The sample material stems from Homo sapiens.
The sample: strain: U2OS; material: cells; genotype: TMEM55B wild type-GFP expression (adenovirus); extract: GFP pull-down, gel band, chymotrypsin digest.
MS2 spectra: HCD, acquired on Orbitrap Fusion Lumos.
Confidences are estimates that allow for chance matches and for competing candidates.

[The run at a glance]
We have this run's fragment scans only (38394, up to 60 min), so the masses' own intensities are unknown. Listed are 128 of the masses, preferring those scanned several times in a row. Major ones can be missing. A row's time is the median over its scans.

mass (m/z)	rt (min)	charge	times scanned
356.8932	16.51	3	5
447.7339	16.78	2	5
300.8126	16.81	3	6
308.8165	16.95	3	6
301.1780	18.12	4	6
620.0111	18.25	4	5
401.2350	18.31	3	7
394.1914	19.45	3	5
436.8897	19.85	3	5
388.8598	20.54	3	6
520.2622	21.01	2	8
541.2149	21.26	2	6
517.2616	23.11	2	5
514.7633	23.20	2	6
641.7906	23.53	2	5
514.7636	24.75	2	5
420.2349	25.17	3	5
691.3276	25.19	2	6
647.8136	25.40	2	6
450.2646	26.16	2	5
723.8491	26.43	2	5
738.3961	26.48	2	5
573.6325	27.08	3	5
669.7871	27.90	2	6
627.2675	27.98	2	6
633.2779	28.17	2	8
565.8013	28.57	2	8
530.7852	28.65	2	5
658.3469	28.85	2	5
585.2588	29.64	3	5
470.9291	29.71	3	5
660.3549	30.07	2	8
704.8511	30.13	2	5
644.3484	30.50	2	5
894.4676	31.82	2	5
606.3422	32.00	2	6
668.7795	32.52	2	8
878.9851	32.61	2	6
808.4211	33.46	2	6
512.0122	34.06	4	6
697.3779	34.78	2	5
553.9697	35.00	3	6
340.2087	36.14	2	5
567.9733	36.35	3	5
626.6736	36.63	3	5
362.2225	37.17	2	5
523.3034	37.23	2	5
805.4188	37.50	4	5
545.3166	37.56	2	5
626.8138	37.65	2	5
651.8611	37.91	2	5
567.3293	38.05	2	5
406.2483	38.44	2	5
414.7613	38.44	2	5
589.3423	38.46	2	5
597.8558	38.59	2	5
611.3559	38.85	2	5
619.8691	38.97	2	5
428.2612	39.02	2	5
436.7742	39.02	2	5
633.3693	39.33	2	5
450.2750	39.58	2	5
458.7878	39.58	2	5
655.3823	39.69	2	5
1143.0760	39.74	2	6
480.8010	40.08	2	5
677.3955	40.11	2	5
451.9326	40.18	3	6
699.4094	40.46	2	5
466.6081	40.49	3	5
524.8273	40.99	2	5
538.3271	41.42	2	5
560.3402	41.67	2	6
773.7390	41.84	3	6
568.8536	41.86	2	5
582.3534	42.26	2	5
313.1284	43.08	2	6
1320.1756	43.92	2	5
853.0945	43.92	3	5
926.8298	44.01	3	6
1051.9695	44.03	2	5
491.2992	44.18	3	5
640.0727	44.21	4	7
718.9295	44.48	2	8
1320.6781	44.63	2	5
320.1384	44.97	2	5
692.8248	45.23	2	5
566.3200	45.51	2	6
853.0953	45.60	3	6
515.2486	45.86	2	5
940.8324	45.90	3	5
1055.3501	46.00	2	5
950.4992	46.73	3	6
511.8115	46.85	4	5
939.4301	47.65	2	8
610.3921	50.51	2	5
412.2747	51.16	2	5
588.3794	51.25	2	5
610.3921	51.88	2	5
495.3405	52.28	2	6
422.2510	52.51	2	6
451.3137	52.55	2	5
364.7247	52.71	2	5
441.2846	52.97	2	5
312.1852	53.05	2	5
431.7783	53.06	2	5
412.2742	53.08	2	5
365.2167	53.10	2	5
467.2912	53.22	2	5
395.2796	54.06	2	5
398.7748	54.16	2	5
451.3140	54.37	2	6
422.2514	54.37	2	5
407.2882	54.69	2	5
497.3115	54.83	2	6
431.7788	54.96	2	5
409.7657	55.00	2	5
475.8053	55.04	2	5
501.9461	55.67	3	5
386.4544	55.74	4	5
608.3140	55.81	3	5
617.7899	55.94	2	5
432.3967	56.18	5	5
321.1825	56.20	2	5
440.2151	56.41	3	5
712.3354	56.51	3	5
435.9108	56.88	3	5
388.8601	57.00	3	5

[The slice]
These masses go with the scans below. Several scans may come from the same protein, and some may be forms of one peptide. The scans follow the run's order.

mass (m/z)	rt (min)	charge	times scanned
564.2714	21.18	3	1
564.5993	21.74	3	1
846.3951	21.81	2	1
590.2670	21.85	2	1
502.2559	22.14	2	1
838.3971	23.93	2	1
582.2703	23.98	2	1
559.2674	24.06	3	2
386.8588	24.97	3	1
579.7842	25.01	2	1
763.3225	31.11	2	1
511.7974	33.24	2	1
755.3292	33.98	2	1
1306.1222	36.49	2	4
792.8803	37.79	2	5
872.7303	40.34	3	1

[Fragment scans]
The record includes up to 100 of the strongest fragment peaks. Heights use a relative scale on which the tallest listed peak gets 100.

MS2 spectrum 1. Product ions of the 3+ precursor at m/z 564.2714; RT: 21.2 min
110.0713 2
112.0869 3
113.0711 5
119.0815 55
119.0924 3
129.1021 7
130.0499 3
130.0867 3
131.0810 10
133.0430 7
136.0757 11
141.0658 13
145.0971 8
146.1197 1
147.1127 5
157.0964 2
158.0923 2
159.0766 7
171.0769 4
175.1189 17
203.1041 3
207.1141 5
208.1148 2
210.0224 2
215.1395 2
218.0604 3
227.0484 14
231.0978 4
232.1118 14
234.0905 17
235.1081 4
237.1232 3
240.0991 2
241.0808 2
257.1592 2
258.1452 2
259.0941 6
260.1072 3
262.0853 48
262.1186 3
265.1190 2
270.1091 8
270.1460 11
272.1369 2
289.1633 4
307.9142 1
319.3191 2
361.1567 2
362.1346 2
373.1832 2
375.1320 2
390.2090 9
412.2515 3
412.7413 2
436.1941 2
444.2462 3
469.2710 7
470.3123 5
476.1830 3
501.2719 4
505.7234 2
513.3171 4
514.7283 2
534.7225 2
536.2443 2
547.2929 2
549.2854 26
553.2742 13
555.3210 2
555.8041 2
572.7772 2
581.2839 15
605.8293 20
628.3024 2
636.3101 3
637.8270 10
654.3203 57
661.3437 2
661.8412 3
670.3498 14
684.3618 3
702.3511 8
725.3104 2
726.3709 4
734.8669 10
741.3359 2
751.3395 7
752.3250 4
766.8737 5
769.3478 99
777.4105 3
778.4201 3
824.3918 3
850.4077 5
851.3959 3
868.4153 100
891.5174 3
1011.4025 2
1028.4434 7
Fragment matches: y1 175.1189, y4 470.3123, y8²⁺ 444.2462, y9²⁺ 501.2719, y10²⁺ 581.2839, y11²⁺ 637.8270, y12²⁺ 702.3511, y13²⁺ 766.8737, b2 159.0766, y1-NH3 158.0923, y2-NH3 257.1592, y8-CH4SO²⁺ 412.2515, y9-CH4SO²⁺ 469.2710, y10-CH4SO²⁺ 549.2854, y10-NH3²⁺ 572.7772, y11-CH4SO²⁺ 605.8293, y12-CH4SO²⁺ 670.3498, y13-CH4SO²⁺ 734.8669, b2-H2O 141.0658, b3-H2O 270.1091, a2 131.0810, imm R-NH3 112.0869, imm C(cam) 133.0430
Leading candidate: GTEEIC(+57.02)NGGM(+15.99)RPVVR
Estimated confidence: 90%
Other contenders: n/a
From: Dual E2 ubiquitin-conjugating enzyme/E3 ubiquitin-protein ligase BIRC6 (BIRC6, Q9NR09)
Likely co-fragmented peptide: TC(+57.02)VDTYTNR [z=2] - b2 262.0853, y2 289.1633, b3 361.1567, y3 390.2090, b4 476.1830, y4 553.2742, y5 654.3203, y6 769.3478, y7 868.4153, y8 1028.4434

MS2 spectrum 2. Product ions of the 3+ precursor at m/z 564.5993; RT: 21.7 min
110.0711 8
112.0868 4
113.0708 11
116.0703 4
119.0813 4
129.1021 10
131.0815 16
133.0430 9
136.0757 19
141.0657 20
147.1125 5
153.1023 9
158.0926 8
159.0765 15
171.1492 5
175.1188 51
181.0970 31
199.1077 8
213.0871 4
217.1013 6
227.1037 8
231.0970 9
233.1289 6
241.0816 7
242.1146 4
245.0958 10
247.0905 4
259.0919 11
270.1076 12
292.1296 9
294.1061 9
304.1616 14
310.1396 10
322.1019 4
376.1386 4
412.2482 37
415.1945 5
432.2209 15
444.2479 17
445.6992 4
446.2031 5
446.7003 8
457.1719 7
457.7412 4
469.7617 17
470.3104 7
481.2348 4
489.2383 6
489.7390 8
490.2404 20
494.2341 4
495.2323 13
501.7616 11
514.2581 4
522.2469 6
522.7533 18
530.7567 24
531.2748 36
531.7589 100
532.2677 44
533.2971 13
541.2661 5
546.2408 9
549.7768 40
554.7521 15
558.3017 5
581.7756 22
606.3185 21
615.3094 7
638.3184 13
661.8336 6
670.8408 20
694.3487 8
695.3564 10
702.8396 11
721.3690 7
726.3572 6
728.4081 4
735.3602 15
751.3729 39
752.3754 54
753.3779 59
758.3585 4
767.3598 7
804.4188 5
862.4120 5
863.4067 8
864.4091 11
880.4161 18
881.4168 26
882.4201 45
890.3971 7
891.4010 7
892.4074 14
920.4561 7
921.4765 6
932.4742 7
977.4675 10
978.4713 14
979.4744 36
Compared with scan 1, the neutral mass is about 0.98 Da heavier. Shared peaks include that scan's b2, y1, y4 and y8²⁺. Moved by the same mass, divided by the ion's charge: scan 1's y9²⁺ to 501.7616, y10²⁺ to 581.7756, y11²⁺ to 638.3184, y12²⁺ to 702.8396, y13²⁺ to 767.3598.
Fragment matches: y1 175.1188, y4 470.3104, y8²⁺ 444.2479, y9²⁺ 501.7616, y10²⁺ 581.7756, y11²⁺ 638.3184, y12²⁺ 702.8396, y13²⁺ 767.3598, b2 159.0765, y1-NH3 158.0926, y8-CH4SO²⁺ 412.2482, y9-CH4SO²⁺ 469.7617, y10-CH4SO²⁺ 549.7768, y11-CH4SO²⁺ 606.3185, y12-CH4SO²⁺ 670.8408, y13-CH4SO²⁺ 735.3602, y13-H2O²⁺ 758.3585, b2-H2O 141.0657, b3-H2O 270.1076, a2 131.0815, imm R-NH3 112.0868, imm C(cam) 133.0430
Leading candidate: GTEEIC(+57.02)N(+0.98)GGM(+15.99)RPVVR
Estimated confidence: 99%
Other contenders: n/a
From: Dual E2 ubiquitin-conjugating enzyme/E3 ubiquitin-protein ligase BIRC6 (BIRC6, Q9NR09)

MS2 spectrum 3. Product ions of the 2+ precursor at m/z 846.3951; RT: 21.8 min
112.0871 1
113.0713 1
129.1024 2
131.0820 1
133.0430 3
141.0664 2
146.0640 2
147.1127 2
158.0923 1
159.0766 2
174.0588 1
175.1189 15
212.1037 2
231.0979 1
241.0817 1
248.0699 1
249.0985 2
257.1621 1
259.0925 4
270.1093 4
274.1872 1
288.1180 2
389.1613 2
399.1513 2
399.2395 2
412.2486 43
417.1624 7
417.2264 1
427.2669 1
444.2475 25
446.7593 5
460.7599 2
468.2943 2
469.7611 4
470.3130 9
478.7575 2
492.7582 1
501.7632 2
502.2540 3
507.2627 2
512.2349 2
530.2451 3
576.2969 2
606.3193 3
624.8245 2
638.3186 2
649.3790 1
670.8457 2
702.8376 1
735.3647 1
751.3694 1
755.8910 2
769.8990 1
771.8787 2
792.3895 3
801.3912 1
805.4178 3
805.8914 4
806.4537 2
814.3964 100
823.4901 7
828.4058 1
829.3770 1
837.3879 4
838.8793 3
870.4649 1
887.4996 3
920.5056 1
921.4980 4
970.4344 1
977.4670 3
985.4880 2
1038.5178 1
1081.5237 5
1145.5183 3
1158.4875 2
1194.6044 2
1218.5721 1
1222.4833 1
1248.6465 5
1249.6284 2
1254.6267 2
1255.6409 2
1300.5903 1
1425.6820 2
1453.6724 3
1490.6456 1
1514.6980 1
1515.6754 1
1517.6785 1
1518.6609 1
The same neutral mass as scan 2, at another charge and at about the same time. Recurring here: that scan's b2, y1, y4, y8²⁺, y9²⁺, y11²⁺ and y12²⁺.
Fragment matches: y1 175.1189, y2 274.1872, y4 470.3130, y8²⁺ 444.2475, y9²⁺ 501.7632, y11²⁺ 638.3186, y12²⁺ 702.8376, b2 159.0766, b3 288.1180, b4 417.1624, b5 530.2451, b11 1222.4833, b14 1517.6785, y1-NH3 158.0923, y2-NH3 257.1621, y8-CH4SO 823.4901, y8-NH3 870.4649, y8-CH4SO²⁺ 412.2486, y9-NH3 985.4880, y9-CH4SO²⁺ 469.7611, y10-NH3 1145.5183, y11-CH4SO²⁺ 606.3193, y12-CH4SO²⁺ 670.8457, b2-H2O 141.0664, b3-H2O 270.1093, b4-H2O 399.1513, b5-H2O 512.2349, b11-CH4SO 1158.4875, b14-CH4SO 1453.6724, a2 131.0820, a5 502.2540, precursor-CH4SO²⁺ 814.3964, precursor-H2O²⁺ 837.3879, imm R-NH3 112.0871, imm C(cam) 133.0430
Leading candidate: GTEEIC(+57.02)N(+0.98)GGM(+15.99)RPVVR
Estimated confidence: 99%
Other contenders: n/a
From: Dual E2 ubiquitin-conjugating enzyme/E3 ubiquitin-protein ligase BIRC6 (BIRC6, Q9NR09)

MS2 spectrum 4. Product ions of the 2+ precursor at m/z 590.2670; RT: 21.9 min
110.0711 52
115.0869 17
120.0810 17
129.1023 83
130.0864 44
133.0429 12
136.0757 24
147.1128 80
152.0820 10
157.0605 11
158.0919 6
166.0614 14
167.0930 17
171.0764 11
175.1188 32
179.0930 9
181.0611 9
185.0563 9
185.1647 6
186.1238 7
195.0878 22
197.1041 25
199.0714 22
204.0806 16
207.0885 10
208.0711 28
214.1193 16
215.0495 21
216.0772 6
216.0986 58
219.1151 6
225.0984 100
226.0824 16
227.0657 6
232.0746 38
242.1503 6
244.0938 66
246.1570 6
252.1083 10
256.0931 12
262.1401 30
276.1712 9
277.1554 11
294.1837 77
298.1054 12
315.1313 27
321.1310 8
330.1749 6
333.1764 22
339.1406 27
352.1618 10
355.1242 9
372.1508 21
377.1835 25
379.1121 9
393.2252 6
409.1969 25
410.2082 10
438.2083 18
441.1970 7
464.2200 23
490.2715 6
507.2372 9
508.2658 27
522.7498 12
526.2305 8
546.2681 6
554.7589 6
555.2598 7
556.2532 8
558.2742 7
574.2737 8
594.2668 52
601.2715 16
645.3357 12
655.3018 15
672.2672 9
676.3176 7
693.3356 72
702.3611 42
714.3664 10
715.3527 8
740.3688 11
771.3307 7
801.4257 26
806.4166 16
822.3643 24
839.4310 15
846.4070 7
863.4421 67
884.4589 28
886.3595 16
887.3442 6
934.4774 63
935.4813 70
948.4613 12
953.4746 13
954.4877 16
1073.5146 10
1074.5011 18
Fragment matches: y1 147.1128, y2 294.1837, y5 645.3357, y6 702.3611, y7 801.4257, y8 948.4613, y9²⁺ 554.7589, b2 232.0746, b3 379.1121, b6 672.2672, b7 771.3307, b8 886.3595, y1-H2O 129.1023, y1-NH3 130.0864, y2-H2O 276.1712, y2-NH3 277.1554, y4-H2O 490.2715, y9-CH4SO²⁺ 522.7498, b8-CH4SO 822.3643, a2 204.0806, precursor-CH4SO²⁺ 558.2742, HVD internal 352.1618, VGHV internal 393.2252, imm H 110.0711, imm F 120.0810, imm C(cam) 133.0429, y9²⁺ 13C 555.2598
Leading candidate: AC(+57.02)M(+15.99)VGHVDFK
Estimated confidence: 99%
Other contenders: n/a
From: Dual E2 ubiquitin-conjugating enzyme/E3 ubiquitin-protein ligase BIRC6 (BIRC6, Q9NR09)
Likely co-fragmented peptide: NEAGIVSC(+57.02)TAR [z=2] - y1 175.1188, b2 244.0938, y2 246.1570, b3 315.1313, b4 372.1508, y4 507.2372, y5 594.2668, y6 693.3356, y7 806.4166, y8 863.4421, y9 934.4774

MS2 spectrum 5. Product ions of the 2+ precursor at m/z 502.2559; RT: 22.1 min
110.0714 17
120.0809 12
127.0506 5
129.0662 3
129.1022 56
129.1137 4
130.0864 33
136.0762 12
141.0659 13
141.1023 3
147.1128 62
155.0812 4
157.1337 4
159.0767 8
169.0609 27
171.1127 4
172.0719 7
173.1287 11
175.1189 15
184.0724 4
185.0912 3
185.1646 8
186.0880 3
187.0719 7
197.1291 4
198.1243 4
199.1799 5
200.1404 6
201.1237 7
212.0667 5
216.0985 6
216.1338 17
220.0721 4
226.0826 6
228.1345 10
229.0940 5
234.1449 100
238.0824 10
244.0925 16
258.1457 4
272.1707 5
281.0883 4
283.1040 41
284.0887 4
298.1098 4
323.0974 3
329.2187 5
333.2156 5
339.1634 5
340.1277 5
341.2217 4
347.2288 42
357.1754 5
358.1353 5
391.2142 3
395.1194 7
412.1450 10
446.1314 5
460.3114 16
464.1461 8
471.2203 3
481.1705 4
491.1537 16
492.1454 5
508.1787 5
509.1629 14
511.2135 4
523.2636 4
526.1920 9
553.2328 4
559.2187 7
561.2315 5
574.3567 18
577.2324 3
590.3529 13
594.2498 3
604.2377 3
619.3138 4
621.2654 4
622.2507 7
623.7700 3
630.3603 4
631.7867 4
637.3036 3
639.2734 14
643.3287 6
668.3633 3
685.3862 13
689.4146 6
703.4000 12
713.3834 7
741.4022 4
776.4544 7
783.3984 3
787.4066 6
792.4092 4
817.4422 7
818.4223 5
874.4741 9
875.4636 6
Fragment matches: y1 147.1128, y2 234.1449, y3 347.2288, y4 460.3114, y5 574.3567, y6 703.4000, y7 817.4422, b2 187.0719, y1-H2O 129.1022, y1-NH3 130.0864, y2-H2O 216.1338, y3-H2O 329.2187, y6-H2O 685.3862, b2-H2O 169.0609, b3-H2O 283.1040, b3-NH3 284.0887, b4-H2O 412.1450, b5-H2O 526.1920, b6-H2O 639.2734, a2 159.0767, GN internal 172.0719, LS-CO internal 173.1287, NL-CO internal 200.1404, LS internal 201.1237, NE-CO internal 216.0985, NE-H2O internal 226.0826, NL internal 228.1345, NE internal 244.0925, NEN-H2O internal 340.1277, ENL internal 357.1754, NEN internal 358.1353, NENL internal 471.2203
Leading candidate: EGNENLLSK
Estimated confidence: 99%
Other contenders: n/a
From: Dual E2 ubiquitin-conjugating enzyme/E3 ubiquitin-protein ligase BIRC6 (BIRC6, Q9NR09)

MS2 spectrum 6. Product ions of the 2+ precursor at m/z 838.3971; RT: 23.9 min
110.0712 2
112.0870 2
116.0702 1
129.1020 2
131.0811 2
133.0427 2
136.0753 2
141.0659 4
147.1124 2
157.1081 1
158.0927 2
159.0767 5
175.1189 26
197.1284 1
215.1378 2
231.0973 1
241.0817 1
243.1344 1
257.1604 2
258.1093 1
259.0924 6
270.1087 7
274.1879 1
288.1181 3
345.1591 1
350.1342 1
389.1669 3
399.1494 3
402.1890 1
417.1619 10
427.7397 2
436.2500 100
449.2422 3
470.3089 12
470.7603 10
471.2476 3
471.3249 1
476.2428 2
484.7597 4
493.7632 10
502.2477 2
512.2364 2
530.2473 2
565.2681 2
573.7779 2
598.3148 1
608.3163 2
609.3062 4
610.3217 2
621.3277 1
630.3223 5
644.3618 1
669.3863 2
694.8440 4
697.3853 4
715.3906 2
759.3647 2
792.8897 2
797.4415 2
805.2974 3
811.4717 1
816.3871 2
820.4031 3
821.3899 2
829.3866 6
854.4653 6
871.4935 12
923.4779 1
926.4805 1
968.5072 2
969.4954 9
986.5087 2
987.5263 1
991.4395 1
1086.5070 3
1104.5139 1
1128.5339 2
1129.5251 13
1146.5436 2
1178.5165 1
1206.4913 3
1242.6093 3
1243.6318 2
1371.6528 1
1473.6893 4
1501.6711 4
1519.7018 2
Compared with scan 3, this peptide measures about 16.00 Da lighter. The peaks in common include that scan's b2, b3, b4, b5, y1, y2 and y4. Shifted by that mass, divided by the ion's charge: scan 3's b11 to 1206.4913, b14 to 1501.6711, y8²⁺ to 436.2500, y9²⁺ to 493.7632, y11²⁺ to 630.3223.
Fragment matches: y1 175.1189, y2 274.1879, y4 470.3089, y8 871.4935, y8²⁺ 436.2500, y9²⁺ 493.7632, y10 1146.5436, y10²⁺ 573.7779, y11²⁺ 630.3223, y12²⁺ 694.8440, y13²⁺ 759.3647, b2 159.0767, b3 288.1181, b4 417.1619, b5 530.2473, b7 805.2974, b11 1206.4913, b14 1501.6711, y1-H2O 157.1081, y1-NH3 158.0927, y2-NH3 257.1604, y7-NH3 797.4415, y8-NH3 854.4653, y8-NH3²⁺ 427.7397, y9-NH3 969.4954, y10-NH3 1129.5251, y10-NH3²⁺ 565.2681, y11-NH3 1242.6093, y12-NH3 1371.6528, b2-H2O 141.0659, b3-H2O 270.1087, b4-H2O 399.1494, b5-H2O 512.2364, a2 131.0811, a4 389.1669, a5 502.2477, a14 1473.6893, precursor-H2O²⁺ 829.3866, PV internal 197.1284, EI-CO internal 215.1378, TE internal 231.0973, EE-H2O internal 241.0817, EI internal 243.1344, EE internal 259.0924, GGMR internal 402.1890, imm R-NH3 112.0870, imm C(cam) 133.0427
Leading candidate: GTEEIC(+57.02)N(+0.98)GGMRPVVR
Estimated confidence: 99%
Other contenders: n/a
From: Dual E2 ubiquitin-conjugating enzyme/E3 ubiquitin-protein ligase BIRC6 (BIRC6, Q9NR09)

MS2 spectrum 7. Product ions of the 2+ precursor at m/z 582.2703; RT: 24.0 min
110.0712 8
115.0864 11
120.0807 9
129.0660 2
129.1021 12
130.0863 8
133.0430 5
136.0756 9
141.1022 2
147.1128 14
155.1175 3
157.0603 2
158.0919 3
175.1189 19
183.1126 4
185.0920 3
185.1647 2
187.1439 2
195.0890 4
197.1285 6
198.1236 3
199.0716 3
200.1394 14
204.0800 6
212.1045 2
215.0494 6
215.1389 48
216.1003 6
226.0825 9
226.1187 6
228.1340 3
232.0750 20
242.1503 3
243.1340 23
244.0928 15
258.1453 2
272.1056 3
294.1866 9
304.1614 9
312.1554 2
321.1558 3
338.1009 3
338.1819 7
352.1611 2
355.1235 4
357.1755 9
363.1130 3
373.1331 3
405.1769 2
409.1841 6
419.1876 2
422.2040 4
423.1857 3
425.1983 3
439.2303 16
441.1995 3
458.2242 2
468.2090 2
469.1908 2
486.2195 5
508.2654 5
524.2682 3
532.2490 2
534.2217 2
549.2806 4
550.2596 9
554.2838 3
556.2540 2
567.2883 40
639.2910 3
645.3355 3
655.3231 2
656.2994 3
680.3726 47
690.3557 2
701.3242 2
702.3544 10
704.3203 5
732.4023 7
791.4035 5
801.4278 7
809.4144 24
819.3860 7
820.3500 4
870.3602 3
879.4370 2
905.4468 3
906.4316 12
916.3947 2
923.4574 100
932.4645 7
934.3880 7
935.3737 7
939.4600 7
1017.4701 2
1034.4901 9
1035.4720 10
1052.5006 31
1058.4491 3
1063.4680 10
Against scan 4, the neutral mass is about 15.99 Da lighter. The peaks in common include that scan's b2, y1, y5, y6 and y7. Moved by the same mass: scan 4's b3 to 363.1130, b8 to 870.3602, y8 to 932.4645.
Fragment matches: y1 147.1128, y5 645.3355, y6 702.3544, y7 801.4278, y8 932.4645, b2 232.0750, b3 363.1130, b8 870.3602, y1-H2O 129.1021, y1-NH3 130.0863, y8-NH3²⁺ 458.2242, a2 204.0800, imm H 110.0712, imm F 120.0807, imm C(cam) 133.0430
Leading candidate: AC(+57.02)MVGHVDFK
Estimated confidence: 90%
Other contenders: n/a
From: Dual E2 ubiquitin-conjugating enzyme/E3 ubiquitin-protein ligase BIRC6 (BIRC6, Q9NR09)

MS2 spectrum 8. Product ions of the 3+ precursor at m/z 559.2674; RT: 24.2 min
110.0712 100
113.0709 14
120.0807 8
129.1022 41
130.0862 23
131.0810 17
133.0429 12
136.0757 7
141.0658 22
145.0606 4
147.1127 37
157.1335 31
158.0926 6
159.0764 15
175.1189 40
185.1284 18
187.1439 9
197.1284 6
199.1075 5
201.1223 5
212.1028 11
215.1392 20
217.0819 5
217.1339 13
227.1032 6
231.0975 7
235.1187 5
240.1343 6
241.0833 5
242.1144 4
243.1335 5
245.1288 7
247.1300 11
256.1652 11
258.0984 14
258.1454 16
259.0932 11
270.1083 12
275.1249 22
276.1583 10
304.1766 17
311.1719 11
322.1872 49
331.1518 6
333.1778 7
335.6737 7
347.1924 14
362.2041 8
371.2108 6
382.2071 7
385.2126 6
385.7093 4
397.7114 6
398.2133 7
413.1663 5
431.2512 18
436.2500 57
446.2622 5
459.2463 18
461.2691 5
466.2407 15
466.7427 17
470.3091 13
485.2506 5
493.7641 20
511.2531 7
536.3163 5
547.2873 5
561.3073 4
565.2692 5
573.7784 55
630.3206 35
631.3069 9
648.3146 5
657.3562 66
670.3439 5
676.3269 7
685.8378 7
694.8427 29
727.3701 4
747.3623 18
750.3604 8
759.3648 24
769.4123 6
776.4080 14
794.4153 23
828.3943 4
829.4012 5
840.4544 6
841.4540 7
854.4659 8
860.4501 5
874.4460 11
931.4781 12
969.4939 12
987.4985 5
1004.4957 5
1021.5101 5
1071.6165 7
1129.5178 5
Same neutral mass as scan 6, in a different charge state and at about the same time. Recurring here: that scan's y1, y4, y8²⁺, y9²⁺, y10²⁺, y11²⁺, y12²⁺ and y13²⁺.
Fragment matches: y1 175.1189, y4 470.3091, y8²⁺ 436.2500, y9²⁺ 493.7641, y10²⁺ 573.7784, y11²⁺ 630.3206, y12²⁺ 694.8427, y13²⁺ 759.3648, b2 159.0764, y1-NH3 158.0926, y8-NH3 854.4659, y9-NH3 969.4939, y9-NH3²⁺ 485.2506, y10-NH3 1129.5178, y10-NH3²⁺ 565.2692, y12-H2O²⁺ 685.8378, y13-H2O²⁺ 750.3604, b2-H2O 141.0658, b3-H2O 270.1083, a2 131.0810, imm C(cam) 133.0429
Leading candidate: GTEEIC(+57.02)N(+0.98)GGMRPVVR
Estimated confidence: 99%
Other contenders: n/a
From: Dual E2 ubiquitin-conjugating enzyme/E3 ubiquitin-protein ligase BIRC6 (BIRC6, Q9NR09)

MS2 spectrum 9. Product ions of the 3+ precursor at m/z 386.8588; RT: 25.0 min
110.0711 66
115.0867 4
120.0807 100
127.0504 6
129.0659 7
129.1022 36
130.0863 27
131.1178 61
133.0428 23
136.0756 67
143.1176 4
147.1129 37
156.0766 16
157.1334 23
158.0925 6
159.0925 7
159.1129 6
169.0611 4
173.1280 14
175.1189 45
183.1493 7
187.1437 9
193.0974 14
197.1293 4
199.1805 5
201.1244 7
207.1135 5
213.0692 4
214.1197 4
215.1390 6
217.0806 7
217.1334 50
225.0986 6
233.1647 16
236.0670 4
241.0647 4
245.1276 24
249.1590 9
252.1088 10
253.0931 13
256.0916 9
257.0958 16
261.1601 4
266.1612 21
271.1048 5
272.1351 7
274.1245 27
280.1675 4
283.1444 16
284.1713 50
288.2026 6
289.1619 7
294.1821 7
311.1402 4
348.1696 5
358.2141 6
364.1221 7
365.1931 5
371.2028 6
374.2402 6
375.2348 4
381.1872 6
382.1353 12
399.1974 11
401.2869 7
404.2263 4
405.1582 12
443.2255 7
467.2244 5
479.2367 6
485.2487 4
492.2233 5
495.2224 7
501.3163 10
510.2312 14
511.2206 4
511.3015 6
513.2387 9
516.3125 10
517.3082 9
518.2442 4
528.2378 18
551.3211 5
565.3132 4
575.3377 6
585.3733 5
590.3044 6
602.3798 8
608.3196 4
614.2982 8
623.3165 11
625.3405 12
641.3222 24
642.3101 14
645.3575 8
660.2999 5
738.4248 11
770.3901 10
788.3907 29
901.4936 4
Fragment matches: y1 147.1129, y2 284.1713, y3 399.1974, y4 528.2378, y5 641.3222, y6 788.3907, y7²⁺ 443.2255, b2 274.1245, b4 518.2442, y1-H2O 129.1022, y1-NH3 130.0863, y2-H2O 266.1612, y4-H2O 510.2312, y5-H2O 623.3165, y6-H2O 770.3901, precursor-NH3³⁺ 381.1872, PFL internal 358.2141, EDH-H2O internal 364.1221, EDH internal 382.1353, C(+57.02)PF internal 405.1582, imm H 110.0711, imm F 120.0807, imm C(cam) 133.0428
Leading candidate: LC(+57.02)PFLEDHK
Estimated confidence: 99%
Other contenders: n/a
From: Dual E2 ubiquitin-conjugating enzyme/E3 ubiquitin-protein ligase BIRC6 (BIRC6, Q9NR09)

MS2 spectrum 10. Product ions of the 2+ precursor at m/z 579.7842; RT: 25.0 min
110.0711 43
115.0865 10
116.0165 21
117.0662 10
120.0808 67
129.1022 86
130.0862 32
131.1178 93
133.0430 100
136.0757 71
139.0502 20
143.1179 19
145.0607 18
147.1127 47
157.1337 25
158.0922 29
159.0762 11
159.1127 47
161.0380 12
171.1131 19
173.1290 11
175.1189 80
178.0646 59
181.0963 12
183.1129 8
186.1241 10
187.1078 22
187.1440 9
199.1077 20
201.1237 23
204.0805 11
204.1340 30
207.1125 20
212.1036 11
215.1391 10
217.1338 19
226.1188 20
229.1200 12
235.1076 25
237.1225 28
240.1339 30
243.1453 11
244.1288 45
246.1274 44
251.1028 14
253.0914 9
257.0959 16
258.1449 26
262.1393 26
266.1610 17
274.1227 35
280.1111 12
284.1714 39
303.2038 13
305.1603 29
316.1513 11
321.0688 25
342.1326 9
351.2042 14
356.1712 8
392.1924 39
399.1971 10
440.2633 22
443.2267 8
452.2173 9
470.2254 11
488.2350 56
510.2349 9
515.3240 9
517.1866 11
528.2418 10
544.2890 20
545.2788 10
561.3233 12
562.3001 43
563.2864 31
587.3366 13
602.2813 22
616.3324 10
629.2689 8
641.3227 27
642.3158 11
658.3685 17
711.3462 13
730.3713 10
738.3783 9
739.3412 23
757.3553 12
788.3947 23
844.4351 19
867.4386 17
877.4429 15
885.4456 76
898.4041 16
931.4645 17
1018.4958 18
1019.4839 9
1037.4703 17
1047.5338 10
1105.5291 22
The same neutral mass as scan 9, at another charge and at about the same time. Recurring here: that scan's b2, y1, y2, y3, y4, y5, y6 and y7²⁺.
Fragment matches: y1 147.1127, y2 284.1714, y3 399.1971, y4 528.2418, y5 641.3227, y6 788.3947, y7 885.4456, y7²⁺ 443.2267, b2 274.1227, y1-H2O 129.1022, y1-NH3 130.0862, y2-H2O 266.1610, y4-H2O 510.2349, y7-H2O 867.4386, a2 246.1274, PFLED internal 602.2813, PFLEDH internal 739.3412, imm H 110.0711, imm F 120.0808, imm C(cam) 133.0430
Leading candidate: LC(+57.02)PFLEDHK
Estimated confidence: 99%
Other contenders: n/a
From: Dual E2 ubiquitin-conjugating enzyme/E3 ubiquitin-protein ligase BIRC6 (BIRC6, Q9NR09)

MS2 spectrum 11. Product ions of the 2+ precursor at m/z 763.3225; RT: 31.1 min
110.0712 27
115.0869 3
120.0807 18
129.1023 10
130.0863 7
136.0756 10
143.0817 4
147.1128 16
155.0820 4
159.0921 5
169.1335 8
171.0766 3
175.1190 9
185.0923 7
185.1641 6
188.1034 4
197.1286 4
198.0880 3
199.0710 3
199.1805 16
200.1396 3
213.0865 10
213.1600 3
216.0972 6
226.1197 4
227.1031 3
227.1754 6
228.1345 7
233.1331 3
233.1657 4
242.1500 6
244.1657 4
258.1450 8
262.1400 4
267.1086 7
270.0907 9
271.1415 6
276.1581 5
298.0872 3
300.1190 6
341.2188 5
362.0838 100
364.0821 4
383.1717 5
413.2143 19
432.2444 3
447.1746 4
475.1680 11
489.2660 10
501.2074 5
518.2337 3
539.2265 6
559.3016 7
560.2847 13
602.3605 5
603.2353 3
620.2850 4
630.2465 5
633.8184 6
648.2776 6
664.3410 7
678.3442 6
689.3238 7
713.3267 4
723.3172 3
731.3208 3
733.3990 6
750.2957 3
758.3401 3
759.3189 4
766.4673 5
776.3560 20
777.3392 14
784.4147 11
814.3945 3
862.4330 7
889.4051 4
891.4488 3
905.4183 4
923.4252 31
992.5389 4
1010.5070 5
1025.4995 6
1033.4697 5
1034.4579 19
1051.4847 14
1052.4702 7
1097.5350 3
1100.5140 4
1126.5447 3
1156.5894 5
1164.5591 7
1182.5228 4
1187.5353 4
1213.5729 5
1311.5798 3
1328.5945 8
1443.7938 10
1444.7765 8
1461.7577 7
Fragment matches: y1 147.1128, y2 276.1581, y3 413.2143, y4 560.2847, y5 689.3238, y6 776.3560, y7 923.4252, y8 1051.4847, y9 1164.5591, b3 362.0838, b4 475.1680, b6 750.2957, y1-H2O 129.1023, y1-NH3 130.0863, y2-H2O 258.1450, y6-H2O 758.3401, y7-H2O 905.4183, y8-H2O 1033.4697, y8-NH3 1034.4579, b3-CH4SO 298.0872, b5-CH4SO 539.2265, a4 447.1746, LQ internal 242.1500, HE internal 267.1086, SEFH internal 501.2074, imm H 110.0712, imm F 120.0807
Leading candidate: C(+39.99)AM(+15.99)LQFSEFHEK
Estimated confidence: 75%
Other contenders: n/a
From: Dual E2 ubiquitin-conjugating enzyme/E3 ubiquitin-protein ligase BIRC6 (BIRC6, Q9NR09), if the peptide is right

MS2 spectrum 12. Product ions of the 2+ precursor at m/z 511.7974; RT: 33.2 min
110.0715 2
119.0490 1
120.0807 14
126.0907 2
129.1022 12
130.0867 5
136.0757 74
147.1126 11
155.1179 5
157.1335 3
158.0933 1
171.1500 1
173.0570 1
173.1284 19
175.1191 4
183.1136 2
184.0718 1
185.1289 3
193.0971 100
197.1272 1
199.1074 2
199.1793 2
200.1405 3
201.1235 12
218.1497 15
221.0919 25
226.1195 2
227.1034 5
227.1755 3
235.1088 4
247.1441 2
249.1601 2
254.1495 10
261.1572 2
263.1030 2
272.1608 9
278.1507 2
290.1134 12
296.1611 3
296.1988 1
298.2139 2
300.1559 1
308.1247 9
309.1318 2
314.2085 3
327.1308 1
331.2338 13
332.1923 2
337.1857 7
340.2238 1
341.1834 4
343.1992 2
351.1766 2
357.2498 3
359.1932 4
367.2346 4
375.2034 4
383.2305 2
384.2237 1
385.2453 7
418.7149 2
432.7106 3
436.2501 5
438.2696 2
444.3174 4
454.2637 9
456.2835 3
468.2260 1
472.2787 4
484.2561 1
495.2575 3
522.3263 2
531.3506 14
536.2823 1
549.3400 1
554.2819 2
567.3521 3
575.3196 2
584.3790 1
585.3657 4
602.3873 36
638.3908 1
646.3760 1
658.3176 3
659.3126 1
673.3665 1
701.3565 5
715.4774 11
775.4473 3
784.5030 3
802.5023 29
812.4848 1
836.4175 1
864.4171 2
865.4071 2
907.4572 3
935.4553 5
Fragment matches: y1 147.1126, y2 218.1497, y3 331.2338, y4 444.3174, y5 531.3506, y6 602.3873, y7 715.4774, y8 802.5023, b2 221.0919, b3 308.1247, y1-H2O 129.1022, y1-NH3 130.0867, y2-H2O 200.1405, y2-NH3 201.1235, y3-NH3 314.2085, y6-H2O 584.3790, y6-NH3 585.3657, b3-H2O 290.1134, a2 193.0971, LA-CO internal 157.1335, LA internal 185.1289, LL-CO internal 199.1793, LL internal 227.1755, SLA-H2O internal 254.1495, SLA internal 272.1608, LLA internal 298.2139, SLAS internal 359.1932, LASL internal 385.2453, imm Y 136.0757
Leading candidate: GYSLASLLAK
Estimated confidence: 99%
Other contenders: n/a
From: Dual E2 ubiquitin-conjugating enzyme/E3 ubiquitin-protein ligase BIRC6 (BIRC6, Q9NR09)
Likely co-fragmented peptide: RHPYFYAPELLYYANK [z=4] - y2 261.1572, y3 332.1923, y4 495.2575, b4 554.2819, y5 658.3176, b5 701.3565, b6 864.4171, b7 935.4553

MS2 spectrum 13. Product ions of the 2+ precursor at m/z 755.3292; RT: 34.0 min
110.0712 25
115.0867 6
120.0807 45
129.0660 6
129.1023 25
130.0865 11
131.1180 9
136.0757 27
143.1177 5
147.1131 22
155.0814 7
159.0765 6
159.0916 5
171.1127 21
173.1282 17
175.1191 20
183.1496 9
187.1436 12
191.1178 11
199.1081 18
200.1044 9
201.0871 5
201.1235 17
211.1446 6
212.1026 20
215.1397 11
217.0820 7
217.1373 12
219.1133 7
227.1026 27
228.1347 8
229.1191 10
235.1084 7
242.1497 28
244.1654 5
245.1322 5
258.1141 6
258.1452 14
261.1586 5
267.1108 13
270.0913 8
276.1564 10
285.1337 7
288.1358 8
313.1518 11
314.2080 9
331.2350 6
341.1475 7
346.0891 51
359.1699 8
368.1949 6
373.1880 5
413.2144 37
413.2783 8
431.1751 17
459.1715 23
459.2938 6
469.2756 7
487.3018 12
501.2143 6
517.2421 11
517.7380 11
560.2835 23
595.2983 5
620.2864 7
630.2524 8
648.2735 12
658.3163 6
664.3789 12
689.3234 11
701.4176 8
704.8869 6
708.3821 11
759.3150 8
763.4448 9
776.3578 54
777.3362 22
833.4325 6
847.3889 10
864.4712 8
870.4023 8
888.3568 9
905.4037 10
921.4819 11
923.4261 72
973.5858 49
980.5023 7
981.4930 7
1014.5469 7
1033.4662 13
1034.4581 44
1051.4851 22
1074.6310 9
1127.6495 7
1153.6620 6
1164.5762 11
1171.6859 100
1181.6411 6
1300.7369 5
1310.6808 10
Fragment matches: y1 147.1131, y2 276.1564, y3 413.2144, y4 560.2835, y5 689.3234, y6 776.3578, y7 923.4261, y8 1051.4851, y9 1164.5762, b3 346.0891, b4 459.1715, y1-H2O 129.1023, y1-NH3 130.0865, y2-H2O 258.1452, y8-H2O 1033.4662, y8-NH3 1034.4581, y8-H2O²⁺ 517.2421, y8-NH3²⁺ 517.7380, a4 431.1751, MLQ internal 373.1880, imm H 110.0712, imm F 120.0807
Leading candidate: C(+39.99)AMLQFSEFHEK
Estimated confidence: 70%
Other contenders: n/a
From: Dual E2 ubiquitin-conjugating enzyme/E3 ubiquitin-protein ligase BIRC6 (BIRC6, Q9NR09), if the peptide is right

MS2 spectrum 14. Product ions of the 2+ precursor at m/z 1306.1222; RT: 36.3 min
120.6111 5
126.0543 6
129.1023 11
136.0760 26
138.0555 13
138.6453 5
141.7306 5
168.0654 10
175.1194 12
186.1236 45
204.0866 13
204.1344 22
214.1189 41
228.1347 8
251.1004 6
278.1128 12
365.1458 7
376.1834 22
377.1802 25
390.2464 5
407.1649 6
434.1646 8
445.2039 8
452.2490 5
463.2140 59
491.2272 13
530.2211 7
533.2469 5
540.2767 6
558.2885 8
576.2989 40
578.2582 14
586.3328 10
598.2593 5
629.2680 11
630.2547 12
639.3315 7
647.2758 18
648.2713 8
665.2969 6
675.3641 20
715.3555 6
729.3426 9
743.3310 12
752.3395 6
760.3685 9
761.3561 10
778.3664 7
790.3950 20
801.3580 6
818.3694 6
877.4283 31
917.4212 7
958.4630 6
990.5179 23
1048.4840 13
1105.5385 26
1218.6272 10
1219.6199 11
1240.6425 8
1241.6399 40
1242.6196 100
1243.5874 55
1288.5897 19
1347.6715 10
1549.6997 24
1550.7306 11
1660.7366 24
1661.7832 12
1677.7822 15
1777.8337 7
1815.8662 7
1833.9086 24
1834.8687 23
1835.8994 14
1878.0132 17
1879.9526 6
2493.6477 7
Fragment matches: y2 204.1344, y4 376.1834, y5 463.2140, y6 576.2989, y7 675.3641, y8 790.3950, y9 877.4283, y10 990.5179, y11 1105.5385, y12 1218.6272, y13 1347.6715, y15 1549.6997, y16 1677.7822, b2 214.1189, b3 377.1802, b4 491.2272, b5 578.2582, b6 665.2969, b7 778.3664, y1-H2O 129.1023, y5-H2O 445.2039, y6-H2O 558.2885, y16-NH3 1660.7366, y18-H2O 1815.8662, b6-H2O 647.2758, b6-NH3 648.2713, b7-H2O 760.3685, b7-NH3 761.3561, b8-NH3 818.3694, a2 186.1236, VQ internal 228.1347, YN internal 278.1128, YNS internal 365.1458, imm Y 136.0760, y12 13C 1219.6199
Leading candidate: NVYNSSIGVQSDEIDLSDVLSGN(+0.98)GK
Estimated confidence: 98%
Other contenders: n/a
From: Dual E2 ubiquitin-conjugating enzyme/E3 ubiquitin-protein ligase BIRC6 (BIRC6, Q9NR09)

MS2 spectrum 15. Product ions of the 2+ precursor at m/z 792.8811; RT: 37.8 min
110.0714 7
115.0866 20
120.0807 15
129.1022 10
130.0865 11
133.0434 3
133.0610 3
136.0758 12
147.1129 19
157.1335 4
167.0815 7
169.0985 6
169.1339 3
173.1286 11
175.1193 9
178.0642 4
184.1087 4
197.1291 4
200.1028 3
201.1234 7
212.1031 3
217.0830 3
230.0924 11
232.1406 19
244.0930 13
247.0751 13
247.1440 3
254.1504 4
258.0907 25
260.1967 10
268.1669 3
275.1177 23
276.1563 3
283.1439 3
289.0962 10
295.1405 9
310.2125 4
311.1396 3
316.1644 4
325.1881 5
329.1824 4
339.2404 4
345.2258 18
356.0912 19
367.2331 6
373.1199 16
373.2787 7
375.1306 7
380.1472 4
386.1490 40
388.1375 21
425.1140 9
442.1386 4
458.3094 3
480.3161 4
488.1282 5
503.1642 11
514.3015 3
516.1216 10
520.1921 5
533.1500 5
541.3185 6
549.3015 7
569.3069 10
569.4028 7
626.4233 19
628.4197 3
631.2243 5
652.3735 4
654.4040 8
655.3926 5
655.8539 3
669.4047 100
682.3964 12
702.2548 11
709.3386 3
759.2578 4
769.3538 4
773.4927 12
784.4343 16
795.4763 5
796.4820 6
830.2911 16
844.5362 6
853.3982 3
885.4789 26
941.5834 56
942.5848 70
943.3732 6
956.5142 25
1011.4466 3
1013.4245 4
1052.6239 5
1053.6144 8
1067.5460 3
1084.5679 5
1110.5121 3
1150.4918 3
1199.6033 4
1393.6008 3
Fragment matches: y1 147.1129, y2 260.1967, y3 373.2787, y5 569.4028, y6 626.4233, y7 773.4927, y8 844.5362, y9 941.5834, b3 356.0912, b4 516.1216, y1-H2O 129.1022, y1-NH3 130.0865, y10-NH3 1052.6239, a4 488.1282, imm F 120.0807, imm C(cam) 133.0434
Leading candidate: C(+39.99)DPC(+57.02)QPAFGPVLLK
Estimated confidence: 70%
Other contenders: n/a
From: Dual E2 ubiquitin-conjugating enzyme/E3 ubiquitin-protein ligase BIRC6 (BIRC6, Q9NR09), if the peptide is right

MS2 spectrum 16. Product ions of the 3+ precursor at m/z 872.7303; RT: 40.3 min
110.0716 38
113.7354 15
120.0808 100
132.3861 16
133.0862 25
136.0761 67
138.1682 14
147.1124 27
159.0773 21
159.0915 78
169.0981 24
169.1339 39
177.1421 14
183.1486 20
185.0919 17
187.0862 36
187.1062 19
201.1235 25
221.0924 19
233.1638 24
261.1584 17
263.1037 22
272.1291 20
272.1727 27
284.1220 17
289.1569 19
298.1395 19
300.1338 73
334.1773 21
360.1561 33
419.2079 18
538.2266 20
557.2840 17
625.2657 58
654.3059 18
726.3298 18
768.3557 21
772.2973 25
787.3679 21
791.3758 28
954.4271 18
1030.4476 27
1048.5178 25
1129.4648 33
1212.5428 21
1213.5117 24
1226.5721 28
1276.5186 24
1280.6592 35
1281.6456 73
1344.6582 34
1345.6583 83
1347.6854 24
Fragment matches: y1 147.1124, y5 538.2266, y6 625.2657, y7 772.2973, y10 1129.4648, y11 1276.5186, b2 221.0924, b3 334.1773, b7 768.3557, b9 1030.4476, b11 1226.5721, PFD internal 360.1561, imm F 120.0808, imm Y 136.0761
Leading candidate: YGLYSSPFDPVLFDLEM(+15.99)SGSSC(+57.02)K with an M+1 precursor
Estimated confidence: 99%
Other contenders: n/a
From: Dual E2 ubiquitin-conjugating enzyme/E3 ubiquitin-protein ligase BIRC6 (BIRC6, Q9NR09)

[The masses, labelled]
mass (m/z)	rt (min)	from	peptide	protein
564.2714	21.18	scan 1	GTEEIC(+57.02)NGGM(+15.99)RPVVR	BIRC6
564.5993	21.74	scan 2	GTEEIC(+57.02)N(+0.98)GGM(+15.99)RPVVR	BIRC6
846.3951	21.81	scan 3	GTEEIC(+57.02)N(+0.98)GGM(+15.99)RPVVR	BIRC6
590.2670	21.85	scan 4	AC(+57.02)M(+15.99)VGHVDFK	BIRC6
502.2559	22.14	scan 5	EGNENLLSK	BIRC6
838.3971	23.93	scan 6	GTEEIC(+57.02)N(+0.98)GGMRPVVR	BIRC6
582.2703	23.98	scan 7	AC(+57.02)MVGHVDFK	BIRC6
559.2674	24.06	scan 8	GTEEIC(+57.02)N(+0.98)GGMRPVVR	BIRC6
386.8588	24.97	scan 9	LC(+57.02)PFLEDHK	BIRC6
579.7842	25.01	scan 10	LC(+57.02)PFLEDHK	BIRC6
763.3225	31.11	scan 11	C(+39.99)AM(+15.99)LQFSEFHEK (uncertain)	BIRC6, if the peptide is right
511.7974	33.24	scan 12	GYSLASLLAK	BIRC6
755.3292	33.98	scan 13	C(+39.99)AMLQFSEFHEK (uncertain)	BIRC6, if the peptide is right
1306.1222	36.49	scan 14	NVYNSSIGVQSDEIDLSDVLSGN(+0.98)GK	BIRC6
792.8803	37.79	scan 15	C(+39.99)DPC(+57.02)QPAFGPVLLK (uncertain)	BIRC6, if the peptide is right
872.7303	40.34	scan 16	YGLYSSPFDPVLFDLEM(+15.99)SGSSC(+57.02)K with an M+1 precursor	BIRC6

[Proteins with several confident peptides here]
- Scans 1, 2, 3, 4, 5, 6, 7, 8, 9, 10, 12, 14 and 16: 7 peptides of Dual E2 ubiquitin-conjugating enzyme/E3 ubiquitin-protein ligase BIRC6 (BIRC6, Q9NR09). These scans cover residues 1098-1107, 1170-1178, 1231-1245, 1256-1265, 1372-1380 and 1496-1543 of its 4857 residues. Scans 11, 13 and 15 may belong here too.